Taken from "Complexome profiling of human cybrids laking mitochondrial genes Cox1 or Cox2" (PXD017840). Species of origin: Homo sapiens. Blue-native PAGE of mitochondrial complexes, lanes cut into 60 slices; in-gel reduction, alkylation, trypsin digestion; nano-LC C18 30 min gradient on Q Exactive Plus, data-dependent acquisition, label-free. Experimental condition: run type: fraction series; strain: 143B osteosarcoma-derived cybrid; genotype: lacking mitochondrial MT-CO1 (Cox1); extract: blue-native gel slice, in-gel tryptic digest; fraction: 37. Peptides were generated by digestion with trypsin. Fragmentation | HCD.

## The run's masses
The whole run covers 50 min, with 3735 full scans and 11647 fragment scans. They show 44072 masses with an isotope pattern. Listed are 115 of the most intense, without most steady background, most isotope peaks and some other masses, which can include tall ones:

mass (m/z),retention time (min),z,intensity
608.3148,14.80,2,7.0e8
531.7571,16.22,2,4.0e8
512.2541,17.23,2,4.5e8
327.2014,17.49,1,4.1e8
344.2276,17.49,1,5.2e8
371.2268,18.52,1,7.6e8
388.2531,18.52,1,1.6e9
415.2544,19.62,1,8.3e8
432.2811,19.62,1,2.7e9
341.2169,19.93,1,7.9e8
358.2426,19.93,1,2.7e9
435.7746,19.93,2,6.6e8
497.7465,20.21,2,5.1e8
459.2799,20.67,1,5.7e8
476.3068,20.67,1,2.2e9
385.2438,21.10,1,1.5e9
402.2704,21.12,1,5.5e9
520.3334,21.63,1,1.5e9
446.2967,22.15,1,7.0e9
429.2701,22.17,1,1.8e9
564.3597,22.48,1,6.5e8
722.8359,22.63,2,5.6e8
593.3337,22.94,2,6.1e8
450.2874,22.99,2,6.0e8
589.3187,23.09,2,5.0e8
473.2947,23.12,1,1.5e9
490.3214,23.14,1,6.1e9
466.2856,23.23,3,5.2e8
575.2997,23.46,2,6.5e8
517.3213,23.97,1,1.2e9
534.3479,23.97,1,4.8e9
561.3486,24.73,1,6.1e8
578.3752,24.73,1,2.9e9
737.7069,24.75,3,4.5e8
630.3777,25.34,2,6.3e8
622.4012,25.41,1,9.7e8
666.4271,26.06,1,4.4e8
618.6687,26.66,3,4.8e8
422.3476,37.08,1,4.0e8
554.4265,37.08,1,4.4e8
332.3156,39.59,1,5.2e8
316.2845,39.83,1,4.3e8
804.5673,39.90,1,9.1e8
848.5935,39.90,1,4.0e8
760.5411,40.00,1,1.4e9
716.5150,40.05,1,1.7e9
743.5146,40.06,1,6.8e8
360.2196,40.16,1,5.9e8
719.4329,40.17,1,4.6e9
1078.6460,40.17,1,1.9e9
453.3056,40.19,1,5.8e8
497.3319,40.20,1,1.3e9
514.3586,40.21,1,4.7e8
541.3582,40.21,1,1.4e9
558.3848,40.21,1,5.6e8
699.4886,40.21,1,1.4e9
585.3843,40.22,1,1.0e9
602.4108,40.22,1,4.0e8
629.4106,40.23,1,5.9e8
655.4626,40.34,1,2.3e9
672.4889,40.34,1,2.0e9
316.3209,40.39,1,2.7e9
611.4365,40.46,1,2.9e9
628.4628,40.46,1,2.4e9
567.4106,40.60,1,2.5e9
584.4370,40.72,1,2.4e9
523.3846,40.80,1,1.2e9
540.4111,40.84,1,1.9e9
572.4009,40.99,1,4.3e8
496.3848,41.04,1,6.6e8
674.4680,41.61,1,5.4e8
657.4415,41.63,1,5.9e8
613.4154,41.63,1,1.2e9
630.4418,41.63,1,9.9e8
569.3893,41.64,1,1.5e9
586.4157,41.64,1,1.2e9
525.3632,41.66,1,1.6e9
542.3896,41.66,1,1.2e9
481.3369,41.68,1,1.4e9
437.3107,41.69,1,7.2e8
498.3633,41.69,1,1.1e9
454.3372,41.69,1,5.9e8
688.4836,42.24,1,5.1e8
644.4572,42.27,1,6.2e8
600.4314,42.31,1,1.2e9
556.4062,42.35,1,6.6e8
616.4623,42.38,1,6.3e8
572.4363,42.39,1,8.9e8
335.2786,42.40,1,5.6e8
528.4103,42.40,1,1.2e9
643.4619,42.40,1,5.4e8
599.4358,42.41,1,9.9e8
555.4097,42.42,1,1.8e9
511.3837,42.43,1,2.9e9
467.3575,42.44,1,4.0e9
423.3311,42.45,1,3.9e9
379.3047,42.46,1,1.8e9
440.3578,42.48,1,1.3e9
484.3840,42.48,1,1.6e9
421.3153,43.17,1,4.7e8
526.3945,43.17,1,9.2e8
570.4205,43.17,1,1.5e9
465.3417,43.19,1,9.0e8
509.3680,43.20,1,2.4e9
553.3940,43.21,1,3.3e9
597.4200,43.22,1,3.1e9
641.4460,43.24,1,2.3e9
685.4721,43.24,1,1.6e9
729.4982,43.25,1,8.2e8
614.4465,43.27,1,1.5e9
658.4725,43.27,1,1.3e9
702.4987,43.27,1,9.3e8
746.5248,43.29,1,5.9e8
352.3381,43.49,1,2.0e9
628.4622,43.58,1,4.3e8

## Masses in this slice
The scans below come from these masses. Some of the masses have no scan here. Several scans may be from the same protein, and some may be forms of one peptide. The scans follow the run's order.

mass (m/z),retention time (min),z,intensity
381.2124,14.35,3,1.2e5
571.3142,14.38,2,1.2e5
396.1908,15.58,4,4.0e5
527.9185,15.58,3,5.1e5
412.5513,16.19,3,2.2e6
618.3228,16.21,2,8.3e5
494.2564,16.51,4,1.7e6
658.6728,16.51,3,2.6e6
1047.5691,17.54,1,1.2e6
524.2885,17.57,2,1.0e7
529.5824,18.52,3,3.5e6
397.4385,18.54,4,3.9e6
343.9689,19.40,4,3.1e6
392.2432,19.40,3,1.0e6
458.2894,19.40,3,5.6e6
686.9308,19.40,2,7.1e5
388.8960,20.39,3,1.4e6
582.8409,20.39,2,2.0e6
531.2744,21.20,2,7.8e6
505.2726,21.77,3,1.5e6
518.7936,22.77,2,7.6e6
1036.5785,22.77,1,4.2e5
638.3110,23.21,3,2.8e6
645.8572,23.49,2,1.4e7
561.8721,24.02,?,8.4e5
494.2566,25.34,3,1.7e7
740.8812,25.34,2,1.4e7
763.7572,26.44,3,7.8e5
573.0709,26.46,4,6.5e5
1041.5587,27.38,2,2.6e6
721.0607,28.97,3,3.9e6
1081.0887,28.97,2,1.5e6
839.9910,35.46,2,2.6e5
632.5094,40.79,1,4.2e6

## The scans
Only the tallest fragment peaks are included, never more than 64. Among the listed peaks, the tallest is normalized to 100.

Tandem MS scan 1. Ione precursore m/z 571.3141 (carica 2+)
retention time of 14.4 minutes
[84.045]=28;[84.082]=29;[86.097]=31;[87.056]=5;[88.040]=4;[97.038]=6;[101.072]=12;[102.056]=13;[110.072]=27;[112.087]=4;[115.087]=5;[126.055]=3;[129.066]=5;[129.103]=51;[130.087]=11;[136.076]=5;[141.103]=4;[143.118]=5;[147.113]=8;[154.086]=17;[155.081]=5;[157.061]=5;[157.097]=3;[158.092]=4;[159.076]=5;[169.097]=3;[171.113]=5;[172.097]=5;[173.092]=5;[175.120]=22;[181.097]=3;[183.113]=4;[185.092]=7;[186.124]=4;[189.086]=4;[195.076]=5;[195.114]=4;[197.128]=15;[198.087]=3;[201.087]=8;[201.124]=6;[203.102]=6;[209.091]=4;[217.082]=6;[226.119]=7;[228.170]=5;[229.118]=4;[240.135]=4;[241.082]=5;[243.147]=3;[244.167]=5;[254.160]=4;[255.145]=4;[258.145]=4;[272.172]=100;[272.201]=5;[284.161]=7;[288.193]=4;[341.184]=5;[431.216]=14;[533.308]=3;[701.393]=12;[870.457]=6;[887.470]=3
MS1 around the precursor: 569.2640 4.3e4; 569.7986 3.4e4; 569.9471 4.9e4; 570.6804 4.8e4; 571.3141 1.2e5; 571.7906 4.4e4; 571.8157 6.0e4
Proposed peptide: TTVEVKPDPR
Estimated confidence: 0.90
Source protein: Dyslexia-associated protein KIAA0319-like protein (KIAA0319L, Q8IZA0)
Peaks accounted for: 84.045 immonium E-18; 84.082 immonium K-17; 88.040 immonium D; 102.056 immonium E; 112.087 immonium R-17; 158.092 y1-17; 175.120 y1; 185.092 b2-18; 203.102 b2; 254.160 y2-18; 255.145 y2-17; 272.172 y2; 284.161 b3-18; 341.184 int(KPD); 431.216 b4; 870.457 b8

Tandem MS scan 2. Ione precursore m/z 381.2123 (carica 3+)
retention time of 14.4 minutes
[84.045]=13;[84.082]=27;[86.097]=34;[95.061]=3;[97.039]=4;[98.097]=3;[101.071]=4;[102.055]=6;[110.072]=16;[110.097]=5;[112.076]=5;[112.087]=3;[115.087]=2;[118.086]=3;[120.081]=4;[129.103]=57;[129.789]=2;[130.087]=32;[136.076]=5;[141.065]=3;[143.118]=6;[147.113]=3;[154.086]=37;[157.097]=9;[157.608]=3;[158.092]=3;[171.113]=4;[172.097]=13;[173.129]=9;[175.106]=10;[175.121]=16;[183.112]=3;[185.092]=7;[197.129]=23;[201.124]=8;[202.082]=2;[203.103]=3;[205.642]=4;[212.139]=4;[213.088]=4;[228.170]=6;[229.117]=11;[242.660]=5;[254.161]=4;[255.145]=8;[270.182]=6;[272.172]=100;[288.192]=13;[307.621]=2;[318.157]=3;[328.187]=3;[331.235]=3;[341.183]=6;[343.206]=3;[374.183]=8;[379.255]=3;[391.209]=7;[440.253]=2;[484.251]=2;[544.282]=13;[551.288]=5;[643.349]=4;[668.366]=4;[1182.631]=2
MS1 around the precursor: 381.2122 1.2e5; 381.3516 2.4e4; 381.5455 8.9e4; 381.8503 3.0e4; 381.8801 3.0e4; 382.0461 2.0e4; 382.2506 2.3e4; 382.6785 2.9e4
The same neutral mass as scan 1, in a different charge state and at about the same time. Shared peaks include that scan's b2, y1 and y2.
Proposed peptide: TTVEVKPDPR
Estimated confidence: 0.90
Source protein: Dyslexia-associated protein KIAA0319-like protein (KIAA0319L, Q8IZA0)
Peaks accounted for: 84.045 immonium E-18; 84.082 immonium K-17; 102.055 immonium E; 112.087 immonium R-17; 158.092 y1-17; 175.106 a2; 175.121 y1; 185.092 b2-18; 203.103 b2; 254.161 y2-18; 255.145 y2-17; 272.172 y2; 328.187 int(VEV); 341.183 int(KPD); 440.253 int(VKPD); 484.251 y4

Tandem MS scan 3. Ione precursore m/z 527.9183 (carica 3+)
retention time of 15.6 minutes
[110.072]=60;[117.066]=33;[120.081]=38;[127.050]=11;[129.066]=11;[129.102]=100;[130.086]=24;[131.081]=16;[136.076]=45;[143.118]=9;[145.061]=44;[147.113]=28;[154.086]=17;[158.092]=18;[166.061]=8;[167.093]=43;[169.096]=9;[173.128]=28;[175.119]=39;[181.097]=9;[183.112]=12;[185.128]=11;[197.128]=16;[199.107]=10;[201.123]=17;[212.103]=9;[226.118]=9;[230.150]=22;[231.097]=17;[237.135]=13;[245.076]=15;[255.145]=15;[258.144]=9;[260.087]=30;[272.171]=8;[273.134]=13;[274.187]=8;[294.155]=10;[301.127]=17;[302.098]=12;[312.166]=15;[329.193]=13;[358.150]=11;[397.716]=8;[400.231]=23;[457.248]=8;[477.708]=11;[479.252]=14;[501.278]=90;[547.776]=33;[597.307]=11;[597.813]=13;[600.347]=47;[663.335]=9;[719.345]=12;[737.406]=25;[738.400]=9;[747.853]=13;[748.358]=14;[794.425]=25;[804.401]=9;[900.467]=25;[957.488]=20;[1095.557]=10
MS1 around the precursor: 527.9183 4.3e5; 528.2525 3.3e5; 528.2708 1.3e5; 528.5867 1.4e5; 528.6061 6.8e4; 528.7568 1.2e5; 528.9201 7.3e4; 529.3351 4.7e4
Proposed peptide: SGDEVHYH(+57.02)VTAGPR
Estimated confidence: 0.90
Source protein: Chondroitin sulfate proteoglycan 4 (CSPG4, Q6UVK1)
Peaks accounted for: 110.072 immonium H; 117.066 a2; 127.050 b2-18; 129.066 int(AG); 136.076 immonium Y; 145.061 b2; 158.092 y1-17; 173.128 int(VT-28); 175.119 y1; 183.112 int(VT-18); 201.123 int(VT); 226.118 int(AGP); 237.135 int(VH); 245.076 int(DE); 255.145 y2-17; 260.087 b3; 272.171 y2; 273.134 int(HY-28); 294.155 int(H(+57.02)V); 301.127 int(HY); 302.098 int(GDE); 312.166 y3-17; 329.193 y3; 358.150 int(YH(+57.02)); 397.716 y7^2; 400.231 y4; 479.252 y8^2; 501.278 y5; 547.776 y9^2; 597.307 y10^2; 597.813 y10^2 isotope; 600.347 y6; 719.345 y12^2; 747.853 y13^2; 748.358 y13^2 isotope; 794.425 y7; 957.488 y8

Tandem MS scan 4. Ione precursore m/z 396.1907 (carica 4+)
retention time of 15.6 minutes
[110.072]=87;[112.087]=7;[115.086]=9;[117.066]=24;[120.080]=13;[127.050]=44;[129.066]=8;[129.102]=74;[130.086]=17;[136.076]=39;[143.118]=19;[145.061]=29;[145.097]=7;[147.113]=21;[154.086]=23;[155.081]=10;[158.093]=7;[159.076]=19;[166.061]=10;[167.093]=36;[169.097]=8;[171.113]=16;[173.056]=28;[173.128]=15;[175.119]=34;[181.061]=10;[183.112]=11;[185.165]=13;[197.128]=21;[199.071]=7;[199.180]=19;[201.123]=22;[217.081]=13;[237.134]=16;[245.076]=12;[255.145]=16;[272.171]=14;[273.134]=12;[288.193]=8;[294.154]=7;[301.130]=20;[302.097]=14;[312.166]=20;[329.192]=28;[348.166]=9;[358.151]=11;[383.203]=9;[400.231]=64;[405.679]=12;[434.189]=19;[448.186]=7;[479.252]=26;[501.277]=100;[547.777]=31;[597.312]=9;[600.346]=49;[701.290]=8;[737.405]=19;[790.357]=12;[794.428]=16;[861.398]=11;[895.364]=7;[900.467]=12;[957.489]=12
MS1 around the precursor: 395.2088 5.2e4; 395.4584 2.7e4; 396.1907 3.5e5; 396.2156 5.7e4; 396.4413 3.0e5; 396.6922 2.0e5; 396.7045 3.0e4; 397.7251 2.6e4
The same neutral mass as scan 3, at another charge and at about the same time. Recurring here: that scan's y4, y5, y6, y7, y8, y8^2, y9^2 and y10^2.
Proposed peptide: SGDEVHYH(+57.02)VTAGPR
Estimated confidence: 0.55
Also possible: SGDEVH(+57.02)YHVTAGPR (0.20); anything else (0.25)
Source protein: Chondroitin sulfate proteoglycan 4 (CSPG4, Q6UVK1), if the peptide is right
Peaks accounted for (first sequence): 110.072 immonium H; 112.087 immonium R-17; 117.066 a2; 127.050 b2-18; 129.066 int(AG); 136.076 immonium Y; 145.061 b2; 155.081 int(GP); 158.093 y1-17; 173.056 int(GD); 173.128 int(VT-28); 175.119 y1; 183.112 int(VT-18); 201.123 int(VT); 217.081 int(DE-28); 237.134 int(VH); 245.076 int(DE); 255.145 y2-17; 272.171 y2; 273.134 int(HY-28); 294.154 int(H(+57.02)V); 301.130 int(HY); 302.097 int(GDE); 312.166 y3-17; 329.192 y3; 358.151 int(YH(+57.02)); 383.203 y4-17; 400.231 y4; 479.252 y8^2; 501.277 y5; 547.777 y9^2; 597.312 y10^2; 600.346 y6; 794.428 y7; 957.489 y8

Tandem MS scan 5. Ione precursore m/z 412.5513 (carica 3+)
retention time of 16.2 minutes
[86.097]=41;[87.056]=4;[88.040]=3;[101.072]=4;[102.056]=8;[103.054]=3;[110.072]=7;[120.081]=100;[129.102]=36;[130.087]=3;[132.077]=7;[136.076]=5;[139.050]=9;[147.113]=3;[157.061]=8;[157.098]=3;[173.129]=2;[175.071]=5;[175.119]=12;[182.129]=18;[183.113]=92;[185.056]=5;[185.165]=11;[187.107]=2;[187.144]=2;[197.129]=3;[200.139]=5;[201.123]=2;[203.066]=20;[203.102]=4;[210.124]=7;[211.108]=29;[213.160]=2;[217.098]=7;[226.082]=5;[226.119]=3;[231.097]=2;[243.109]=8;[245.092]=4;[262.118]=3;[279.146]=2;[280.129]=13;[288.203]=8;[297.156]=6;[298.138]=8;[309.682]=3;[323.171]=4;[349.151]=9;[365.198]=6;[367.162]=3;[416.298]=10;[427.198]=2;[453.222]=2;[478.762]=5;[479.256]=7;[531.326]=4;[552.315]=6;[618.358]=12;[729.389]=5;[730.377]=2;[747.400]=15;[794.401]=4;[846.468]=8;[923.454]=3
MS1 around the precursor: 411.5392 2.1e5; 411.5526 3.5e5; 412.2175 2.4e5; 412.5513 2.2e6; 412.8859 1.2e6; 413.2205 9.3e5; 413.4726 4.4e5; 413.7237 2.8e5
Proposed peptide: FNQVESDKLR
Estimated confidence: 0.99
Source protein: Polypeptide N-acetylgalactosaminyltransferase 2 (GALNT2, Q10471)
Peaks accounted for: 86.097 immonium L/I; 87.056 immonium N; 88.040 immonium D; 101.072 immonium Q; 102.056 immonium E; 120.081 immonium F; 175.119 y1; 200.139 y3-17^2; 245.092 b2-17; 262.118 b2; 288.203 y2; 309.682 y5^2; 365.198 y6-18^2; 416.298 y3; 478.762 y8-18^2; 479.256 y8-17^2; 531.326 y4; 618.358 y5; 729.389 y6-18; 730.377 y6-17; 747.400 y6; 846.468 y7

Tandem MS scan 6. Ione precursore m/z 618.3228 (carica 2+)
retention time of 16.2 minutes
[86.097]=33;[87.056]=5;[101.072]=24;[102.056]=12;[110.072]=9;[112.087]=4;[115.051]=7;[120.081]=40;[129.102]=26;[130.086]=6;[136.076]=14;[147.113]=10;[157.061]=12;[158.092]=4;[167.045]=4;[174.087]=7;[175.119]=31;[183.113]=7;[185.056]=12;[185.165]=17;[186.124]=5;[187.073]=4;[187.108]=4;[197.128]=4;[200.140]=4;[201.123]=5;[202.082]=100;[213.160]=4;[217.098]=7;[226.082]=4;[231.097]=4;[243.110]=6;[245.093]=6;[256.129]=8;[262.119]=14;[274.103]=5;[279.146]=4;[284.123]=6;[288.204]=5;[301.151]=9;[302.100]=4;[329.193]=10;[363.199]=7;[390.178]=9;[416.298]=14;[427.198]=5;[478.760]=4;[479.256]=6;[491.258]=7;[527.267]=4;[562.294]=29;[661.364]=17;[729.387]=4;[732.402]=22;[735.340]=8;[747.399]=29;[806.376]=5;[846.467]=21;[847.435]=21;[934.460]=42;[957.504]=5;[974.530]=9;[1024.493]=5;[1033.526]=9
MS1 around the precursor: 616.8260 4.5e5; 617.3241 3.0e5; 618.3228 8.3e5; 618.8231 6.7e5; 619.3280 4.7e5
The same neutral mass as scan 5, in a different charge state and at about the same time. Shared peaks include scan 5's b2, y1, y2, y3, y6 and y7.
Proposed peptide: FNQVESDKLR
Estimated confidence: 0.99
Source protein: Polypeptide N-acetylgalactosaminyltransferase 2 (GALNT2, Q10471)
Peaks accounted for: 86.097 immonium L/I; 87.056 immonium N; 101.072 immonium Q; 102.056 immonium E; 112.087 immonium R-17; 120.081 immonium F; 158.092 y1-17; 175.119 y1; 245.093 b2-17; 262.119 b2; 288.204 y2; 390.178 b3; 416.298 y3; 478.760 y8-18^2; 479.256 y8-17^2; 729.387 y6-18; 747.399 y6; 846.467 y7; 957.504 y8-17; 974.530 y8

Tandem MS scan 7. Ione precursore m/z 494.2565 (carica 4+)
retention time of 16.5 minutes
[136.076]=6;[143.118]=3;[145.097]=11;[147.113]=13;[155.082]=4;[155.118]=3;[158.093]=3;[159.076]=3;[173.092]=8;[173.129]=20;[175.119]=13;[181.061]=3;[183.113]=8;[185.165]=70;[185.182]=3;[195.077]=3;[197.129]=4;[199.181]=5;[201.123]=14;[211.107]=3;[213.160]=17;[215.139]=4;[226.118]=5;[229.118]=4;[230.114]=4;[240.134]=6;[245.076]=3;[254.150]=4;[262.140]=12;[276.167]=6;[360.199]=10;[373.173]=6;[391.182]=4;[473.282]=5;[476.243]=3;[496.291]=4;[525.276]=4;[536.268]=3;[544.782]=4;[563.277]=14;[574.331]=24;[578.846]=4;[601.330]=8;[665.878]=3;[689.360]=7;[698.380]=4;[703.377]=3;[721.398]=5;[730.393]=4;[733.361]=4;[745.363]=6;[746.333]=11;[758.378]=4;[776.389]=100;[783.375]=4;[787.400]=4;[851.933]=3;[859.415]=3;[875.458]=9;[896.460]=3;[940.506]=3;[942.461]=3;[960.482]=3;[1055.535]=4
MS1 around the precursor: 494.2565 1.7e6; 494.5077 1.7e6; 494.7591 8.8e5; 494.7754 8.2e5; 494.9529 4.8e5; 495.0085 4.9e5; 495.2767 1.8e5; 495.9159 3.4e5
Proposed peptide: ATVEDEKLQGK(+42.05)INDEDK
Estimated confidence: 0.85
Also possible: anything else (0.15)
Source protein: Heat shock cognate 71 kDa protein (HSPA8, P11142)
Peaks accounted for: 145.097 a2; 147.113 y1; 155.082 b2-18; 173.092 b2; 254.150 b3-18; 262.140 y2; 373.173 y3-18; 391.182 y3; 525.276 y13^3; 536.268 b10^2; 544.782 y9^2; 601.330 y10^2; 787.400 y13^2; 851.933 y14^2; 960.482 y8

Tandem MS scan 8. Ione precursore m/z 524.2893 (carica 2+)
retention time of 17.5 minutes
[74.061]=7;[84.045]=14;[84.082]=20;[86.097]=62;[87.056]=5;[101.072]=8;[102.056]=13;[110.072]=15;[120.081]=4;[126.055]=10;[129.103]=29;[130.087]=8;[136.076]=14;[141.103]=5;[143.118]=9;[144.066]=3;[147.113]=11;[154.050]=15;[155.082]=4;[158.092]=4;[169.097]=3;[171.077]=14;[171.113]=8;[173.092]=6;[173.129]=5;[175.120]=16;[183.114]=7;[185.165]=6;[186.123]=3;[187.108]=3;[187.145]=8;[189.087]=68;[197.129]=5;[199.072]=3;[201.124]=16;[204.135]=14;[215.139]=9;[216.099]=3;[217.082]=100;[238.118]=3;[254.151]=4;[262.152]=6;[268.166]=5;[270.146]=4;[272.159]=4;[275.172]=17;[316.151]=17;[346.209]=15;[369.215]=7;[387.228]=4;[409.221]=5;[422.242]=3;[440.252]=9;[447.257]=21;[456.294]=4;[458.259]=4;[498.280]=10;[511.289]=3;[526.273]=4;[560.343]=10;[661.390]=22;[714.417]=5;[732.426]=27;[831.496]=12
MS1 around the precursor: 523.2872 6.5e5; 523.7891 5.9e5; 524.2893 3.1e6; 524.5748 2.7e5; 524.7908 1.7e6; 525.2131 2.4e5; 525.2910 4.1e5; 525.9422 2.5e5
Proposed peptide: SEVATLTAAGK
Estimated confidence: 0.99
Source protein: ATP synthase F(1) complex subunit gamma, mitochondrial (ATP5F1C, P36542)
Peaks accounted for: 74.061 immonium T; 84.045 immonium E-18; 84.082 immonium K-17; 86.097 immonium L/I; 102.056 immonium E; 129.103 y1-18; 130.087 y1-17; 143.118 int(VA-28); 147.113 y1; 155.082 int(AT-18); 171.113 int(VA); 173.092 int(AT); 186.123 y2-18; 187.108 y2-17; 187.145 int(TL-28); 189.087 a2; 197.129 int(TL-18); 199.072 b2-18; 204.135 y2; 215.139 int(TL); 217.082 b2; 272.159 y6-17^2; 275.172 y3; 316.151 b3; 346.209 y4; 387.228 int(ATLT); 447.257 y5; 560.343 y6; 661.390 y7; 714.417 y8-18; 732.426 y8; 831.496 y9

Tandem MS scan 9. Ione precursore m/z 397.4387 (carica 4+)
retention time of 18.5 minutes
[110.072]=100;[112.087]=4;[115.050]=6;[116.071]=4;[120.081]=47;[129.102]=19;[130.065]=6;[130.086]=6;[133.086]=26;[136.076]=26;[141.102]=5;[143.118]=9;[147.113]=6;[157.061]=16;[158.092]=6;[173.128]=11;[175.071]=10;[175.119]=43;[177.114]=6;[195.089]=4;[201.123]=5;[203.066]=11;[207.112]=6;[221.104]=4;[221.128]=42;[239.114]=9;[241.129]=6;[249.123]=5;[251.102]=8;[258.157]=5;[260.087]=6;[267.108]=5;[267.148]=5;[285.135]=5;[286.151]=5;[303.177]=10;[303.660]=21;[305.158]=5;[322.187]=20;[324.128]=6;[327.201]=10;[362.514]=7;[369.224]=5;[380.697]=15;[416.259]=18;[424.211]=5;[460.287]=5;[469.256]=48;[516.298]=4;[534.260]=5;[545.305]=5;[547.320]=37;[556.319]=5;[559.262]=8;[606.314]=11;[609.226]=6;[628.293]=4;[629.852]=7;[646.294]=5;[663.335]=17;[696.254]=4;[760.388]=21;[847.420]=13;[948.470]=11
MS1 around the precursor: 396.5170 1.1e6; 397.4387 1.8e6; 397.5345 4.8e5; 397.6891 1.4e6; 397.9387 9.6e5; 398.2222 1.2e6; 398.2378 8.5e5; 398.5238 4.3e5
Proposed peptide: LSDGEHTSPGHFFR
Estimated confidence: 0.99
Source protein: Chondroitin sulfate proteoglycan 4 (CSPG4, Q6UVK1)
Peaks accounted for: 110.072 immonium H; 112.087 immonium R-17; 120.081 immonium F; 158.092 y1-17; 173.128 a2; 175.071 int(SD-28); 175.119 y1; 195.089 int(GH); 201.123 b2; 203.066 int(SD); 221.104 int(HT-18); 239.114 int(HT); 260.087 int(SDG); 267.108 int(EH); 285.135 int(HF); 303.660 y4^2; 305.158 y2-17; 322.187 y2; 324.128 int(GEH); 362.514 y9^3; 380.697 y6^2; 424.211 y7^2; 469.256 y3; 534.260 y9-18^2; 606.314 y4; 663.335 y5; 760.388 y6; 847.420 y7; 948.470 y8

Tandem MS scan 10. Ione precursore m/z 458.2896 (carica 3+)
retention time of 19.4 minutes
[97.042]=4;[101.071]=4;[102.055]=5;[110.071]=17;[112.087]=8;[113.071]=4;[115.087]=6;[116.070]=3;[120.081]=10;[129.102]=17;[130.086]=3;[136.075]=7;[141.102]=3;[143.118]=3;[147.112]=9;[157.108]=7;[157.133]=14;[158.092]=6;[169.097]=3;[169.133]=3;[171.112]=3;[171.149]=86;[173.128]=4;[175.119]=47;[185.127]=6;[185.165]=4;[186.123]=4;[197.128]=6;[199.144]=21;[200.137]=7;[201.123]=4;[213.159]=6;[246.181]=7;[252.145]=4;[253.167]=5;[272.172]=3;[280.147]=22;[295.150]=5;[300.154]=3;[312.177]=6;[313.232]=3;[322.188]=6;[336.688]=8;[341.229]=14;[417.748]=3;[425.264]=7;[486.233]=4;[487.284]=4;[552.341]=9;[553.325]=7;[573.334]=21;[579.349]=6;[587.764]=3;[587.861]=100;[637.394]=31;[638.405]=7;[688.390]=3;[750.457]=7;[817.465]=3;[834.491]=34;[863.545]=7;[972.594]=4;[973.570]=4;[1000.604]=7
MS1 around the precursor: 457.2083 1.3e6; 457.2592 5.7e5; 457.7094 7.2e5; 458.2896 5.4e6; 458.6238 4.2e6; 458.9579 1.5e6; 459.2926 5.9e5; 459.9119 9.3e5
Proposed peptide: VVAIRPAIQIHR
Estimated confidence: 0.99
Source protein: Chondroitin sulfate proteoglycan 4 (CSPG4, Q6UVK1)
Peaks accounted for: 101.071 immonium Q; 110.071 immonium H; 112.087 immonium R-17; 141.102 int(PA-28); 143.118 int(VA-28); 157.108 y1-18; 157.133 int(AI-28); 158.092 y1-17; 169.097 int(PA); 171.112 int(VA); 171.149 a2; 175.119 y1; 185.127 int(AI); 199.144 b2; 295.150 y2-17; 312.177 y2; 341.229 int(AIR); 417.748 y7^2; 425.264 y3; 487.284 y8-17^2; 552.341 y9^2; 553.325 y4; 579.349 y10-17^2; 587.861 y10^2; 637.394 y11^2; 817.465 y7-17; 834.491 y7; 973.570 y8-17

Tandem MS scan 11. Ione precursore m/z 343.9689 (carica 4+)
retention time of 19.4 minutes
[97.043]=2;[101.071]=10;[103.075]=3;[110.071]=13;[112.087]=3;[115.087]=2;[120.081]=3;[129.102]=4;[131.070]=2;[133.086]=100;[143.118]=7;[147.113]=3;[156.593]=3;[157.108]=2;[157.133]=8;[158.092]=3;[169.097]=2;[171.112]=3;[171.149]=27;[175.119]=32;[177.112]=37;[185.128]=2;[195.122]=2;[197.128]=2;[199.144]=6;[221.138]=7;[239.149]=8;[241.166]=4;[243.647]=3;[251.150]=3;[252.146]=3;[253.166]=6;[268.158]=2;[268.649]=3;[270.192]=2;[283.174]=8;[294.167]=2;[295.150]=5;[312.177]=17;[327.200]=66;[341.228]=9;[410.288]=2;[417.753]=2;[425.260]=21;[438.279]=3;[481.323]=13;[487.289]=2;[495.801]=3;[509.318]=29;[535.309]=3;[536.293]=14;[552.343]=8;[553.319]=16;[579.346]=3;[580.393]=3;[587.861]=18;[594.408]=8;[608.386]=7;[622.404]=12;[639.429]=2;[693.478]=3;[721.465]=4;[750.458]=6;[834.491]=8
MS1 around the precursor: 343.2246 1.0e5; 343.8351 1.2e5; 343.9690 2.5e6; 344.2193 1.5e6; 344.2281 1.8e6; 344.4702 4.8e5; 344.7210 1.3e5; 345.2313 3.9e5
Same neutral mass as scan 10, at another charge and at about the same time. The peaks in common include that scan's y1, y2, y3, y4, y7, y7^2, y9^2 and y10^2.
Proposed peptide: VVAIRPAIQIHR
Estimated confidence: 0.99
Source protein: Chondroitin sulfate proteoglycan 4 (CSPG4, Q6UVK1)
Peaks accounted for: 101.071 immonium Q; 110.071 immonium H; 112.087 immonium R-17; 156.593 y2^2; 157.108 y1-18; 158.092 y1-17; 171.149 a2; 175.119 y1; 199.144 b2; 268.649 y4-17^2; 294.167 y2-18; 295.150 y2-17; 312.177 y2; 341.228 int(AIR); 417.753 y7^2; 425.260 y3; 438.279 int(AIRP); 487.289 y8-17^2; 495.801 y8^2; 535.309 y4-18; 536.293 y4-17; 552.343 y9^2; 553.319 y4; 579.346 y10-17^2; 587.861 y10^2; 834.491 y7

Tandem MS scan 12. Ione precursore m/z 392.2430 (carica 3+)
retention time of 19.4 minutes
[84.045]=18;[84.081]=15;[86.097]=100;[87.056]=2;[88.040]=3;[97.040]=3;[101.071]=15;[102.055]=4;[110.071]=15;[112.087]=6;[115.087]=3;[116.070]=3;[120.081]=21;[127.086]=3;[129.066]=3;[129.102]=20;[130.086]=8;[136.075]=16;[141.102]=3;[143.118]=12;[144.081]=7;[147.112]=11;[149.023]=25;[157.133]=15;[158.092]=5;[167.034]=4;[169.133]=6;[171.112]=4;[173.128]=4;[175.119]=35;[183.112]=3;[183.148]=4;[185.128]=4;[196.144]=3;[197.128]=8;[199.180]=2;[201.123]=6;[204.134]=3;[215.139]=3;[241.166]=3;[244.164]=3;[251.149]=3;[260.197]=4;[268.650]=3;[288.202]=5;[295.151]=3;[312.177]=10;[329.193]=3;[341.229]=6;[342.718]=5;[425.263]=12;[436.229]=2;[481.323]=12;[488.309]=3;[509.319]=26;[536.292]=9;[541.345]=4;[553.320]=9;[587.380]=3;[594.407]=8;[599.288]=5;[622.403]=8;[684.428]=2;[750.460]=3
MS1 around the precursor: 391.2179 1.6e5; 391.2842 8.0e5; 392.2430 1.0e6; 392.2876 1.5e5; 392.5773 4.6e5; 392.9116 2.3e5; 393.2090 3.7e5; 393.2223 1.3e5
Compared with scan 11, this peptide measures about 198.14 Da lighter. The two peak together, so the shorter may have broken off the longer in the ion source. Recurring here: that scan's y1, y2, y3 and y4.
Proposed peptide: AIRPAIQIHR
Estimated confidence: 0.99
Source protein: Chondroitin sulfate proteoglycan 4 (CSPG4, Q6UVK1)
Peaks accounted for: 84.045 immonium Q-17; 86.097 immonium L/I; 101.071 immonium Q; 110.071 immonium H; 112.087 immonium R-17; 157.133 a2; 158.092 y1-17; 175.119 y1; 185.128 b2; 251.149 int(IH); 268.650 y4-17^2; 295.151 y2-17; 312.177 y2; 341.229 b3; 425.263 y3; 481.323 a5; 509.319 b5; 536.292 y4-17; 553.320 y4; 594.407 a6; 622.403 b6; 750.460 b7

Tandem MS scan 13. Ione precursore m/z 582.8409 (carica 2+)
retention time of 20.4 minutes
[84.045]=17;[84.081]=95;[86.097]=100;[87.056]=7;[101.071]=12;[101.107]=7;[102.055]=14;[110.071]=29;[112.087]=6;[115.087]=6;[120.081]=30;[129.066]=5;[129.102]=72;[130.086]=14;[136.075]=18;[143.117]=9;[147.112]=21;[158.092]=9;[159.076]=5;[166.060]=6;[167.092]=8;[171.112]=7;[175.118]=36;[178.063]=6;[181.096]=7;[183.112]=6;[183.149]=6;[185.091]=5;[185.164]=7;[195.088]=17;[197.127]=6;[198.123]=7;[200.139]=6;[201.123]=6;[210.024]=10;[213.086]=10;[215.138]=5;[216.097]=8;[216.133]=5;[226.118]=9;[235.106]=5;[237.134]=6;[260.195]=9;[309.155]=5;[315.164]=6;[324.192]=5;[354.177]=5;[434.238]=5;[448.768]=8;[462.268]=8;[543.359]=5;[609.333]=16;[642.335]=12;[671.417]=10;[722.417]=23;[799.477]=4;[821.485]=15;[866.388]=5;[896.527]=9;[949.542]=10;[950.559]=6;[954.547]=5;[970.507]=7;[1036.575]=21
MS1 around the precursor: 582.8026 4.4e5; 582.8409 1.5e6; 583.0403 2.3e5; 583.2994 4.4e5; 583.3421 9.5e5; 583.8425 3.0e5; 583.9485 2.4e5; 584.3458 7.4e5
Proposed peptide: KSQVLFSVTR
Estimated confidence: 0.99
Source protein: Chondroitin sulfate proteoglycan 4 (CSPG4, Q6UVK1)
Peaks accounted for: 84.045 immonium Q-17; 84.081 immonium K-17; 86.097 immonium L/I; 101.071 immonium Q; 101.107 a1; 112.087 immonium R-17; 120.081 immonium F; 158.092 y1-17; 175.118 y1; 198.123 b2-18; 216.133 b2; 315.164 int(SQV); 462.268 y4; 609.333 y5; 722.417 y6; 821.485 y7; 949.542 y8; 1036.575 y9

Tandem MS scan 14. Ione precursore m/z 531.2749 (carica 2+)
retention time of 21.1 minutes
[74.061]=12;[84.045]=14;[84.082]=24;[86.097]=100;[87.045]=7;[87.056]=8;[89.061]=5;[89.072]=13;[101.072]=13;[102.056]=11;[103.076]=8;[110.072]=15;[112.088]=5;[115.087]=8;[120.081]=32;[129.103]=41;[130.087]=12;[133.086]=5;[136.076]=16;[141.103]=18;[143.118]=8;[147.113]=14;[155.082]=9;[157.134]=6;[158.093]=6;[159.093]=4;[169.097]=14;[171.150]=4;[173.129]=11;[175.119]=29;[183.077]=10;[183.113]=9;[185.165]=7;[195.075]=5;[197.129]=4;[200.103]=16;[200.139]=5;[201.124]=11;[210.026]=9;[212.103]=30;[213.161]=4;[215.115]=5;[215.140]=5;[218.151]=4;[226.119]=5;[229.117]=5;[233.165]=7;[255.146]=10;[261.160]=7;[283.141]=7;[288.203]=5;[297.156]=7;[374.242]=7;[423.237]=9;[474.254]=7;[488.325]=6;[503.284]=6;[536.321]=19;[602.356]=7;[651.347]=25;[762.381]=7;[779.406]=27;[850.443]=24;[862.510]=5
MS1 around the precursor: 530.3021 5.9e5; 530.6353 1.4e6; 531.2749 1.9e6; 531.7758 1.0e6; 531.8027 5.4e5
Proposed peptide: GGPAQDLTFR
Estimated confidence: 0.99
Source protein: Chondroitin sulfate proteoglycan 4 (CSPG4, Q6UVK1)
Peaks accounted for: 74.061 immonium T; 84.045 immonium Q-17; 86.097 immonium L/I; 87.056 a2; 101.072 immonium Q; 112.088 immonium R-17; 120.081 immonium F; 141.103 int(PA-28); 155.082 int(GP); 158.093 y1-17; 169.097 int(PA); 175.119 y1; 197.129 int(LT-18); 200.103 int(AQ); 201.124 int(DL-28); 212.103 b3; 215.140 int(LT); 226.119 int(GPA); 229.117 int(DL); 255.146 a4; 283.141 b4; 297.156 int(PAQ); 423.237 y3; 474.254 y8^2; 536.321 y4; 651.347 y5; 762.381 y6-17; 779.406 y6; 850.443 y7

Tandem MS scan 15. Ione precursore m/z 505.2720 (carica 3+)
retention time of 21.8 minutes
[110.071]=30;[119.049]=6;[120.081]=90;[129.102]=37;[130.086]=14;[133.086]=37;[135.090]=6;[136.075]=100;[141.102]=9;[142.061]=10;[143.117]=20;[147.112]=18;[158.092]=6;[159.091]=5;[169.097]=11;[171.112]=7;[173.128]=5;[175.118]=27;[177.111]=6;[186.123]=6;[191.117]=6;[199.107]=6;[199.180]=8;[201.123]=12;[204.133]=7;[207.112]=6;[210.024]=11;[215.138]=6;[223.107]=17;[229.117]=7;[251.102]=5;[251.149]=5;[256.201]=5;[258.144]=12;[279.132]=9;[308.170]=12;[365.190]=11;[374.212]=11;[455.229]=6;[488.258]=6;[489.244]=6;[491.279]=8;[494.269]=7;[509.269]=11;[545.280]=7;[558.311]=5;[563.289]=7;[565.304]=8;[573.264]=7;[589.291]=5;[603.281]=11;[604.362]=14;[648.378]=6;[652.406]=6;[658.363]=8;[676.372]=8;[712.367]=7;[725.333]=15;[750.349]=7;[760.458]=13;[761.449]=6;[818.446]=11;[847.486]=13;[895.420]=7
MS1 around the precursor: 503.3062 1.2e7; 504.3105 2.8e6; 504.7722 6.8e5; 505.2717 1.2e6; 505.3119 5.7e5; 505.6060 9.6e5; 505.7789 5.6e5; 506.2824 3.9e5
Proposed peptide: GIH(+57.02)PTIISESFQK
Estimated confidence: 0.55
Also possible: (+57.02)-GIHPTIISESFQK (0.15); anything else (0.30)
Source protein: T-complex protein 1 subunit delta (CCT4, P50991), if the peptide is right
Peaks accounted for (first sequence): 110.071 immonium H; 120.081 immonium F; 129.102 y1-18; 130.086 y1-17; 143.117 a2; 147.112 y1; 171.112 b2; 258.144 y2-17; 365.190 b3; 509.269 y4; 545.280 b5-18; 563.289 b5; 648.378 a6; 658.363 b6-18; 676.372 b6; 725.333 y6

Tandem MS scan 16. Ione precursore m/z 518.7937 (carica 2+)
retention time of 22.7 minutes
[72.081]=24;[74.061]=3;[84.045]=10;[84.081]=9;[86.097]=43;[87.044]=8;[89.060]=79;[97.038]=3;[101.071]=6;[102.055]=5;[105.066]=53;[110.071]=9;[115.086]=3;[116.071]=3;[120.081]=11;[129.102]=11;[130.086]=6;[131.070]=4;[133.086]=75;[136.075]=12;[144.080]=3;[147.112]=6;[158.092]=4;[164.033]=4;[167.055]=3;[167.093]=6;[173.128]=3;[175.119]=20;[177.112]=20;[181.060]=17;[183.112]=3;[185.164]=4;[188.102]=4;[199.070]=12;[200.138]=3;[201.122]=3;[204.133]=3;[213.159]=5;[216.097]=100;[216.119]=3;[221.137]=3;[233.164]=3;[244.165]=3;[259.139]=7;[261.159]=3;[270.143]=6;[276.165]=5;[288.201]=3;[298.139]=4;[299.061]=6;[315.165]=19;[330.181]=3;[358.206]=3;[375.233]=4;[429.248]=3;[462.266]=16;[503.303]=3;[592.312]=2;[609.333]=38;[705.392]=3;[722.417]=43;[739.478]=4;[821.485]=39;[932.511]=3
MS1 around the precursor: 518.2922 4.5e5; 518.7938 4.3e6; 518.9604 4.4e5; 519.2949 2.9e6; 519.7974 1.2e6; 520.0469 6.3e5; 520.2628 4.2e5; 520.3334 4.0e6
Compared with scan 13, this peptide measures about 128.09 Da lighter. Recurring here: scan 13's y1, y4, y5, y6 and y7.
Proposed peptide: SQVLFSVTR
Estimated confidence: 0.99
Source protein: Chondroitin sulfate proteoglycan 4 (CSPG4, Q6UVK1)
Peaks accounted for: 72.081 immonium V; 74.061 immonium T; 84.045 immonium Q-17; 86.097 immonium L/I; 101.071 immonium Q; 120.081 immonium F; 158.092 y1-17; 173.128 int(VT-28); 175.119 y1; 183.112 int(VT-18); 185.164 int(VL-28); 188.102 a2; 199.070 b2-17; 201.122 int(VT); 213.159 int(VL); 216.097 b2; 233.164 int(LF-28); 259.139 y2-17; 261.159 int(LF); 276.165 y2; 298.139 b3-17; 315.165 b3; 358.206 y3-17; 375.233 y3; 462.266 y4; 592.312 y5-17; 609.333 y5; 705.392 y6-17; 722.417 y6; 821.485 y7; 932.511 y8-17

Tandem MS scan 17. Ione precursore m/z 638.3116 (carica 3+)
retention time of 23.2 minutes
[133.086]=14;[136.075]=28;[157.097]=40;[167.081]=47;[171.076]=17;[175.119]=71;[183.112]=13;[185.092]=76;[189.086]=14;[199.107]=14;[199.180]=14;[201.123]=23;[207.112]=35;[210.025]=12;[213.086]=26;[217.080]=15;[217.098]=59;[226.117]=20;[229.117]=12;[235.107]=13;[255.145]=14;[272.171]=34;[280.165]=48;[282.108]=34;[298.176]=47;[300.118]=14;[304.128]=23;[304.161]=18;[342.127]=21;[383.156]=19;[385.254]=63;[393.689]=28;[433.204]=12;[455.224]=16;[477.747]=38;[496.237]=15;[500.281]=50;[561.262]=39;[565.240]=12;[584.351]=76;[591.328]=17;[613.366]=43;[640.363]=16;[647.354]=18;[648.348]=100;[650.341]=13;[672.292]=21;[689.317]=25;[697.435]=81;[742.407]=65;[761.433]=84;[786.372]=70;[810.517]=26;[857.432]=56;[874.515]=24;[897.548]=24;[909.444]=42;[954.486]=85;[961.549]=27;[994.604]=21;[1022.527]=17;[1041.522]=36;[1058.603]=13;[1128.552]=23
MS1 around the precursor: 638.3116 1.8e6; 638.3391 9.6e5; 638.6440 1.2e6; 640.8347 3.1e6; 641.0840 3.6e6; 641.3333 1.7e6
Proposed peptide: IDVMVHFD(+57.02)LPQQEER
Estimated confidence: 0.15
Also possible: IDVMVH(+57.02)FDLPQQEER (0.15); anything else (0.70)
Source protein: ATPase family AAA domain-containing protein 3B (ATAD3B, Q5T9A4), if the peptide is right
Peaks accounted for (first sequence): 175.119 y1; 201.123 a2; 229.117 b2; 304.161 y2; 393.689 y6^2; 433.204 y3; 561.262 y4; 672.292 y5-17; 689.317 y5; 786.372 y6

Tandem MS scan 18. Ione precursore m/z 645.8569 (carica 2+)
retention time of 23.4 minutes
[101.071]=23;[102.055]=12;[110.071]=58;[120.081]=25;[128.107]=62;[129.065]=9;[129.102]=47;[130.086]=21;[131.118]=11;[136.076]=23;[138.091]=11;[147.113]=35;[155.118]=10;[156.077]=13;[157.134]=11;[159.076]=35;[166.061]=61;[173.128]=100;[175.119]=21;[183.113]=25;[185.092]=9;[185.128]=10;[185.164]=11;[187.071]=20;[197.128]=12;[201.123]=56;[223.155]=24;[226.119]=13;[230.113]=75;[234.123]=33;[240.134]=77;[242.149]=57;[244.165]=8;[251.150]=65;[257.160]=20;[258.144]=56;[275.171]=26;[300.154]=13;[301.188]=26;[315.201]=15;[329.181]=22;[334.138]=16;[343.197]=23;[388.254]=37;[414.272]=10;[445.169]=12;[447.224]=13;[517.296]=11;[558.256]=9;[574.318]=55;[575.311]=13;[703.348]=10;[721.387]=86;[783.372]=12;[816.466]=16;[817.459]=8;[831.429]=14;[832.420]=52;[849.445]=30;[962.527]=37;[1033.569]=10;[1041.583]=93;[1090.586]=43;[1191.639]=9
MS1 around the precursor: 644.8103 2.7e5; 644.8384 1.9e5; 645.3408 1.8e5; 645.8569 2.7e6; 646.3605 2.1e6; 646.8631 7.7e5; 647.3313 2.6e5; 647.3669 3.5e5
Proposed peptide: VTGALQFGELQK
Estimated confidence: 0.99
Source protein: Chondroitin sulfate proteoglycan 4 (CSPG4, Q6UVK1)
Peaks accounted for: 101.071 immonium Q; 102.055 immonium E; 120.081 immonium F; 129.065 int(GA); 129.102 y1-18; 130.086 y1-17; 147.113 y1; 157.134 int(AL-28); 159.076 int(TG); 173.128 a2; 183.113 b2-18; 185.128 int(AL); 187.071 int(GE); 201.123 b2; 230.113 int(TGA); 240.134 b3-18; 242.149 int(LQ); 257.160 y2-18; 258.144 b3; 275.171 y2; 300.154 int(GEL); 301.188 a4; 329.181 b4; 334.138 int(FGE); 343.197 int(TGAL); 388.254 y3; 447.224 int(FGEL); 517.296 y4; 574.318 y5; 721.387 y6; 831.429 y7-18; 832.420 y7-17; 849.445 y7; 962.527 y8; 1033.569 y9; 1090.586 y10; 1191.639 y11

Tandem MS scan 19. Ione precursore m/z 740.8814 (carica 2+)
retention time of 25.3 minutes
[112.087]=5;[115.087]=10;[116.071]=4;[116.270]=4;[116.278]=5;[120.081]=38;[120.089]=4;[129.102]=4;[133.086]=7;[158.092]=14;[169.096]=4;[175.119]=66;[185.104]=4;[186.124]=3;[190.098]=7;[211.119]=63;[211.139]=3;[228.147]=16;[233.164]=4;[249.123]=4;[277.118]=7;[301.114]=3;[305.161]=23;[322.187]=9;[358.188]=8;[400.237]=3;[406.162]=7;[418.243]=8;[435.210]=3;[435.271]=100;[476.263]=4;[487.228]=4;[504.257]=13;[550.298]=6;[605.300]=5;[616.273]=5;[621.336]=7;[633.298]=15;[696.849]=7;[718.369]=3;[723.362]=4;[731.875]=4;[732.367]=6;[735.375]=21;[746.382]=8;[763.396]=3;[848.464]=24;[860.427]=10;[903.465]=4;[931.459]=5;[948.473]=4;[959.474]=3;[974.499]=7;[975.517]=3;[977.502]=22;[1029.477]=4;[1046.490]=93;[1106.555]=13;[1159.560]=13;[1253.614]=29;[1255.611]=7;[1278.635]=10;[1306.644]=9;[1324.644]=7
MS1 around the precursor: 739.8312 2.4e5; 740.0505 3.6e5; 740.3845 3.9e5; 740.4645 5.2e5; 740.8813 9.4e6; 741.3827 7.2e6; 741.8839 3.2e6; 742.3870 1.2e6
Proposed peptide: ARFEELNADLFR
Estimated confidence: 0.99
Source protein: Heat shock cognate 71 kDa protein (HSPA8, P11142) (or a close relative)
Peaks accounted for: 112.087 immonium R-17; 120.081 immonium F; 158.092 y1-17; 175.119 y1; 211.119 b2-17; 228.147 b2; 249.123 int(FE-28); 277.118 int(FE); 301.114 int(NAD); 305.161 y2-17; 322.187 y2; 358.188 b3-17; 406.162 int(FEE); 418.243 y3-17; 435.271 y3; 476.263 a4; 487.228 b4-17; 504.257 b4; 550.298 y4; 605.300 a5; 616.273 b5-17; 621.336 y5; 633.298 b5; 696.849 y11-17^2; 731.875 prec-18^2; 732.367 prec-17^2; 735.375 y6; 746.382 b6; 848.464 y7; 860.427 b7; 903.465 a8; 931.459 b8; 977.502 y8; 1046.490 b9; 1106.555 y9; 1253.614 y10; 1306.644 b11

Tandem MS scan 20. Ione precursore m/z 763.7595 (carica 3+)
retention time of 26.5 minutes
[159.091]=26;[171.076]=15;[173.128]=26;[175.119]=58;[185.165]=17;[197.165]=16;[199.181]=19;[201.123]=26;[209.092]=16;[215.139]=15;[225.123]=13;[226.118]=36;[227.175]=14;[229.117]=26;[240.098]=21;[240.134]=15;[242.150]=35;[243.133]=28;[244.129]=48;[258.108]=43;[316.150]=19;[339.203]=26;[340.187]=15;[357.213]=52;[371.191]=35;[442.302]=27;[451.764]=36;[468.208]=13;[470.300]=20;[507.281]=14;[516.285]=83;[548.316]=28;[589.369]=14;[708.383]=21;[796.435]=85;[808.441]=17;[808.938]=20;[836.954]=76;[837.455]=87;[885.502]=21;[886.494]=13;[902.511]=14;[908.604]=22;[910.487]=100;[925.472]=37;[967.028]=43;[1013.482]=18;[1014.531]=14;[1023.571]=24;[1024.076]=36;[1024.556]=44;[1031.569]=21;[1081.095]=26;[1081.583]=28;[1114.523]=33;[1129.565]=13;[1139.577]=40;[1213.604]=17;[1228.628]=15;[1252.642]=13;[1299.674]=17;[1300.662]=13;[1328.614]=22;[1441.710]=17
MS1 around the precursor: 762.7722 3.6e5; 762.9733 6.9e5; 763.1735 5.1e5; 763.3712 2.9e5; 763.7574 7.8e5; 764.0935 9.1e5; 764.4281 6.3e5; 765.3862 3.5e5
Proposed peptide: KDLLFGSIVAVDEPTRPIYR
Estimated confidence: 0.99
Source protein: Chondroitin sulfate proteoglycan 4 (CSPG4, Q6UVK1)
Peaks accounted for: 173.128 int(SI-28); 175.119 y1; 199.181 int(LL-28); 201.123 int(SI); 226.118 b2-18; 227.175 int(LL); 229.117 int(DL); 244.129 b2; 339.203 b3-18; 340.187 b3-17; 357.213 b3; 442.302 a4; 451.764 y7^2; 470.300 b4; 507.281 y8-18^2; 516.285 y8^2; 548.316 y4; 708.383 y12^2; 808.441 y14^2; 808.938 y14^2 isotope; 836.954 y15^2; 837.455 y15^2 isotope; 885.502 y7-17; 902.511 y7; 910.487 y16^2; 967.028 y17^2; 1014.531 y8-17; 1023.571 y18^2; 1024.076 y18^2 isotope; 1031.569 y8; 1081.095 y19^2; 1129.565 y9-17; 1228.628 y10-17; 1299.674 y11-17

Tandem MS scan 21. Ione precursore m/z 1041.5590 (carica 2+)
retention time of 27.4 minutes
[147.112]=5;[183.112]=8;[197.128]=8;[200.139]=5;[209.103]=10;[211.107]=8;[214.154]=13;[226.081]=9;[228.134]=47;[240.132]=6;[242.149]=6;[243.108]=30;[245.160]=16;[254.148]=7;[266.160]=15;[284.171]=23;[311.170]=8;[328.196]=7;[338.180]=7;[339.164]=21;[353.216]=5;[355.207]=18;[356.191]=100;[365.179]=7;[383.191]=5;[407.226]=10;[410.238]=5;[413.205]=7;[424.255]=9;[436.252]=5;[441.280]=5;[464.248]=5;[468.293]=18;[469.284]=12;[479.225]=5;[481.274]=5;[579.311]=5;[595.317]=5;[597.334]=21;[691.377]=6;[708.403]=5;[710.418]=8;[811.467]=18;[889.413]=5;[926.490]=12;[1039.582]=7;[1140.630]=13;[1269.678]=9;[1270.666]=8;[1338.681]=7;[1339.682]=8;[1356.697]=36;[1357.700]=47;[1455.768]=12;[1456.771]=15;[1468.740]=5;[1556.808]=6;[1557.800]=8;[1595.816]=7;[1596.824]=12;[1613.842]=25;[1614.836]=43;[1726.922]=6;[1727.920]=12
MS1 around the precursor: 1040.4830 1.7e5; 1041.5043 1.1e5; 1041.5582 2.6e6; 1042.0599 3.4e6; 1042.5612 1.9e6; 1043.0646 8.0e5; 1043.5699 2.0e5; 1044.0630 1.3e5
Proposed peptide: AGVAGLSAWTLQ(+0.98)PQWIQVR
Estimated confidence: 0.25
Also possible: AGVAGLSAWTLQPQWIQ(+0.98)VR (0.20); AGVAGLSAWTLQPQ(+0.98)WIQVR (0.20); anything else (0.35)
Source protein: ATP synthase F(1) complex subunit gamma, mitochondrial (ATP5F1C, P36542), if the peptide is right
Peaks accounted for (first sequence): 200.139 a3; 228.134 b3; 242.149 int(AGL); 328.196 a5; 338.180 b5-18; 356.191 b5; 1269.678 y10; 1455.768 y11; 1456.771 y11 isotope; 1595.816 y13-18; 1596.824 y13-17; 1613.842 y13; 1614.836 y13 isotope; 1726.922 y14

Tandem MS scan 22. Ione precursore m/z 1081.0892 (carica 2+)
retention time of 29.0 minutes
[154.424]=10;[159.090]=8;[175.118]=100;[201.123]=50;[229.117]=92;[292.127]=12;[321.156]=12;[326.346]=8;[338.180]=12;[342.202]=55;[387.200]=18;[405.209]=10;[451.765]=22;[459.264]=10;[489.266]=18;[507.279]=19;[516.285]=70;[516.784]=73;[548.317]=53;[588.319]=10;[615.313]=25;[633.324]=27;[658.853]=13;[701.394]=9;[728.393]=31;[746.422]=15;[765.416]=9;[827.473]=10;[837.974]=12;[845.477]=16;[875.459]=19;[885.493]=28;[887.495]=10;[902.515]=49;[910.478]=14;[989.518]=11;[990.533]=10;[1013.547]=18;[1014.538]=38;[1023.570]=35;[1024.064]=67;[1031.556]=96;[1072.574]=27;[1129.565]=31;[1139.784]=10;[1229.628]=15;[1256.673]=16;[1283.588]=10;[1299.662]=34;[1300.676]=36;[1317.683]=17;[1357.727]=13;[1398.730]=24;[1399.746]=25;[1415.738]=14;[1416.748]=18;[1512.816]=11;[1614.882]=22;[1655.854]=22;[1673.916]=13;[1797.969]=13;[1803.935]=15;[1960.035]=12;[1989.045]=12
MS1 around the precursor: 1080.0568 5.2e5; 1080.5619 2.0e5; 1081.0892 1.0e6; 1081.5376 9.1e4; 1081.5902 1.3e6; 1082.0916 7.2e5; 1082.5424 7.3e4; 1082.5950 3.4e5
Against scan 20, this peptide measures about 128.09 Da lighter. Recurring here: scan 20's y1, y4, y7, y8, y16^2 and y18^2. Moved by the same mass: that scan's b3 to 229.117 (b2 here), b4 to 342.202 (b3 here).
Proposed peptide: DLLFGSIVAVDEPTRPIYR
Estimated confidence: 0.99
Source protein: Chondroitin sulfate proteoglycan 4 (CSPG4, Q6UVK1)
Peaks accounted for: 175.118 y1; 201.123 a2; 229.117 b2; 292.127 int(FGS); 321.156 y2-17; 338.180 y2; 342.202 b3; 405.209 int(LFGS); 489.266 b4; 548.317 y4; 615.313 b6-18; 633.324 b6; 658.853 y11^2; 728.393 b7-18; 746.422 b7; 827.473 b8-18; 845.477 b8; 885.493 y7-17; 902.515 y7; 910.478 y16^2; 1013.547 y8-18; 1014.538 y8-17; 1023.570 y18^2; 1024.064 y18^2 isotope; 1031.556 y8; 1072.574 prec-17^2; 1129.565 y9-17; 1299.662 y11-17; 1300.676 y11-17 isotope; 1398.730 y12-17; 1399.746 y12-17 isotope; 1415.738 y12; 1416.748 y12 isotope; 1655.854 y15-17

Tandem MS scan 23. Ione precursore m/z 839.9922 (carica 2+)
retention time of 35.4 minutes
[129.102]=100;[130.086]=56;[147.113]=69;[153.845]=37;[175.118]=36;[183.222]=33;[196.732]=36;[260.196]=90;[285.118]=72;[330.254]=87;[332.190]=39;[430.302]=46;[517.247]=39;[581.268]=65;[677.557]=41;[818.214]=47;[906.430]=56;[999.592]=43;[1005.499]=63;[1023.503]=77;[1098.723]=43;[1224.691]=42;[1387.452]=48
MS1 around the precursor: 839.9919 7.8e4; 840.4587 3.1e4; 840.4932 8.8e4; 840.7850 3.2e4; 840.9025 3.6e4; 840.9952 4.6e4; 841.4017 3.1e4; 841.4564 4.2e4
Proposed peptide: unassigned

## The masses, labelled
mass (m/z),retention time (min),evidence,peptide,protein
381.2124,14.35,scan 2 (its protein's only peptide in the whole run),TTVEVKPDPR,KIAA0319L (rests on one peptide)
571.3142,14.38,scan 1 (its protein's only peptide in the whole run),TTVEVKPDPR,KIAA0319L (rests on one peptide)
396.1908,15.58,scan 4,SGDEVHYH(+57.02)VTAGPR (uncertain),"CSPG4, if the peptide is right"
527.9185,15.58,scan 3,SGDEVHYH(+57.02)VTAGPR,CSPG4
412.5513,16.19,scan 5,FNQVESDKLR,GALNT2
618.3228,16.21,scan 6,FNQVESDKLR,GALNT2
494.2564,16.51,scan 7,ATVEDEKLQGK(+42.05)INDEDK,HSPA8
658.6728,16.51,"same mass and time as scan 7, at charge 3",ATVEDEKLQGK(+42.05)INDEDK,HSPA8
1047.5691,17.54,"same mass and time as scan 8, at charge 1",SEVATLTAAGK,ATP5F1C
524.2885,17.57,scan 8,SEVATLTAAGK,ATP5F1C
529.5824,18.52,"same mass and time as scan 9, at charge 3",LSDGEHTSPGHFFR,CSPG4
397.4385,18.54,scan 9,LSDGEHTSPGHFFR,CSPG4
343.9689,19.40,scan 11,VVAIRPAIQIHR,CSPG4
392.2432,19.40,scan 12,AIRPAIQIHR,CSPG4
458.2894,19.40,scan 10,VVAIRPAIQIHR,CSPG4
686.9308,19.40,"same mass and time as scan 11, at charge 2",VVAIRPAIQIHR,CSPG4
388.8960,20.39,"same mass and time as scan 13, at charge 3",KSQVLFSVTR,CSPG4
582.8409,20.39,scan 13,KSQVLFSVTR,CSPG4
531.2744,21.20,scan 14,GGPAQDLTFR,CSPG4
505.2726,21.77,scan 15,GIH(+57.02)PTIISESFQK (uncertain),"CCT4, if the peptide is right"
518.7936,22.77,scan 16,SQVLFSVTR,CSPG4
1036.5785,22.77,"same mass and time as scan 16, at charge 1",SQVLFSVTR,CSPG4
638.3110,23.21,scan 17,IDVMVHFD(+57.02)LPQQEER (only a guess),"ATAD3B, if the peptide is right"
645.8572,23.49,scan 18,VTGALQFGELQK,CSPG4
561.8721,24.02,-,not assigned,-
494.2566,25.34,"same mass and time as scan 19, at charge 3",ARFEELNADLFR,HSPA8 (or a close relative)
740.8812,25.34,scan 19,ARFEELNADLFR,HSPA8 (or a close relative)
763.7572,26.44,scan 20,KDLLFGSIVAVDEPTRPIYR,CSPG4
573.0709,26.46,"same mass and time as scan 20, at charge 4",KDLLFGSIVAVDEPTRPIYR,CSPG4
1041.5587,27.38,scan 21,AGVAGLSAWTLQ(+0.98)PQWIQVR (only a guess),"ATP5F1C, if the peptide is right"
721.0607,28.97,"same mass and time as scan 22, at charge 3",DLLFGSIVAVDEPTRPIYR,CSPG4
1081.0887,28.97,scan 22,DLLFGSIVAVDEPTRPIYR,CSPG4
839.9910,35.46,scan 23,not assigned,-
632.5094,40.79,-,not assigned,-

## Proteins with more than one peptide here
- Scans 3, 9, 10, 11, 12, 13, 14, 16, 18, 20 and 22: 10 peptides of Chondroitin sulfate proteoglycan 4 (CSPG4, Q6UVK1). These scans cover residues 465-474, 632-641, 656-667, 703-714, 1061-1080, 1160-1173 and 1560-1573 of its 2322 residues. Scan 4 may belong here too.
- Scans 7 and 19: 2 peptides of Heat shock cognate 71 kDa protein (HSPA8, P11142). These scans cover residues 300-311 and 551-567 of its 646 residues. 1 of the peptides could also come from a close relative.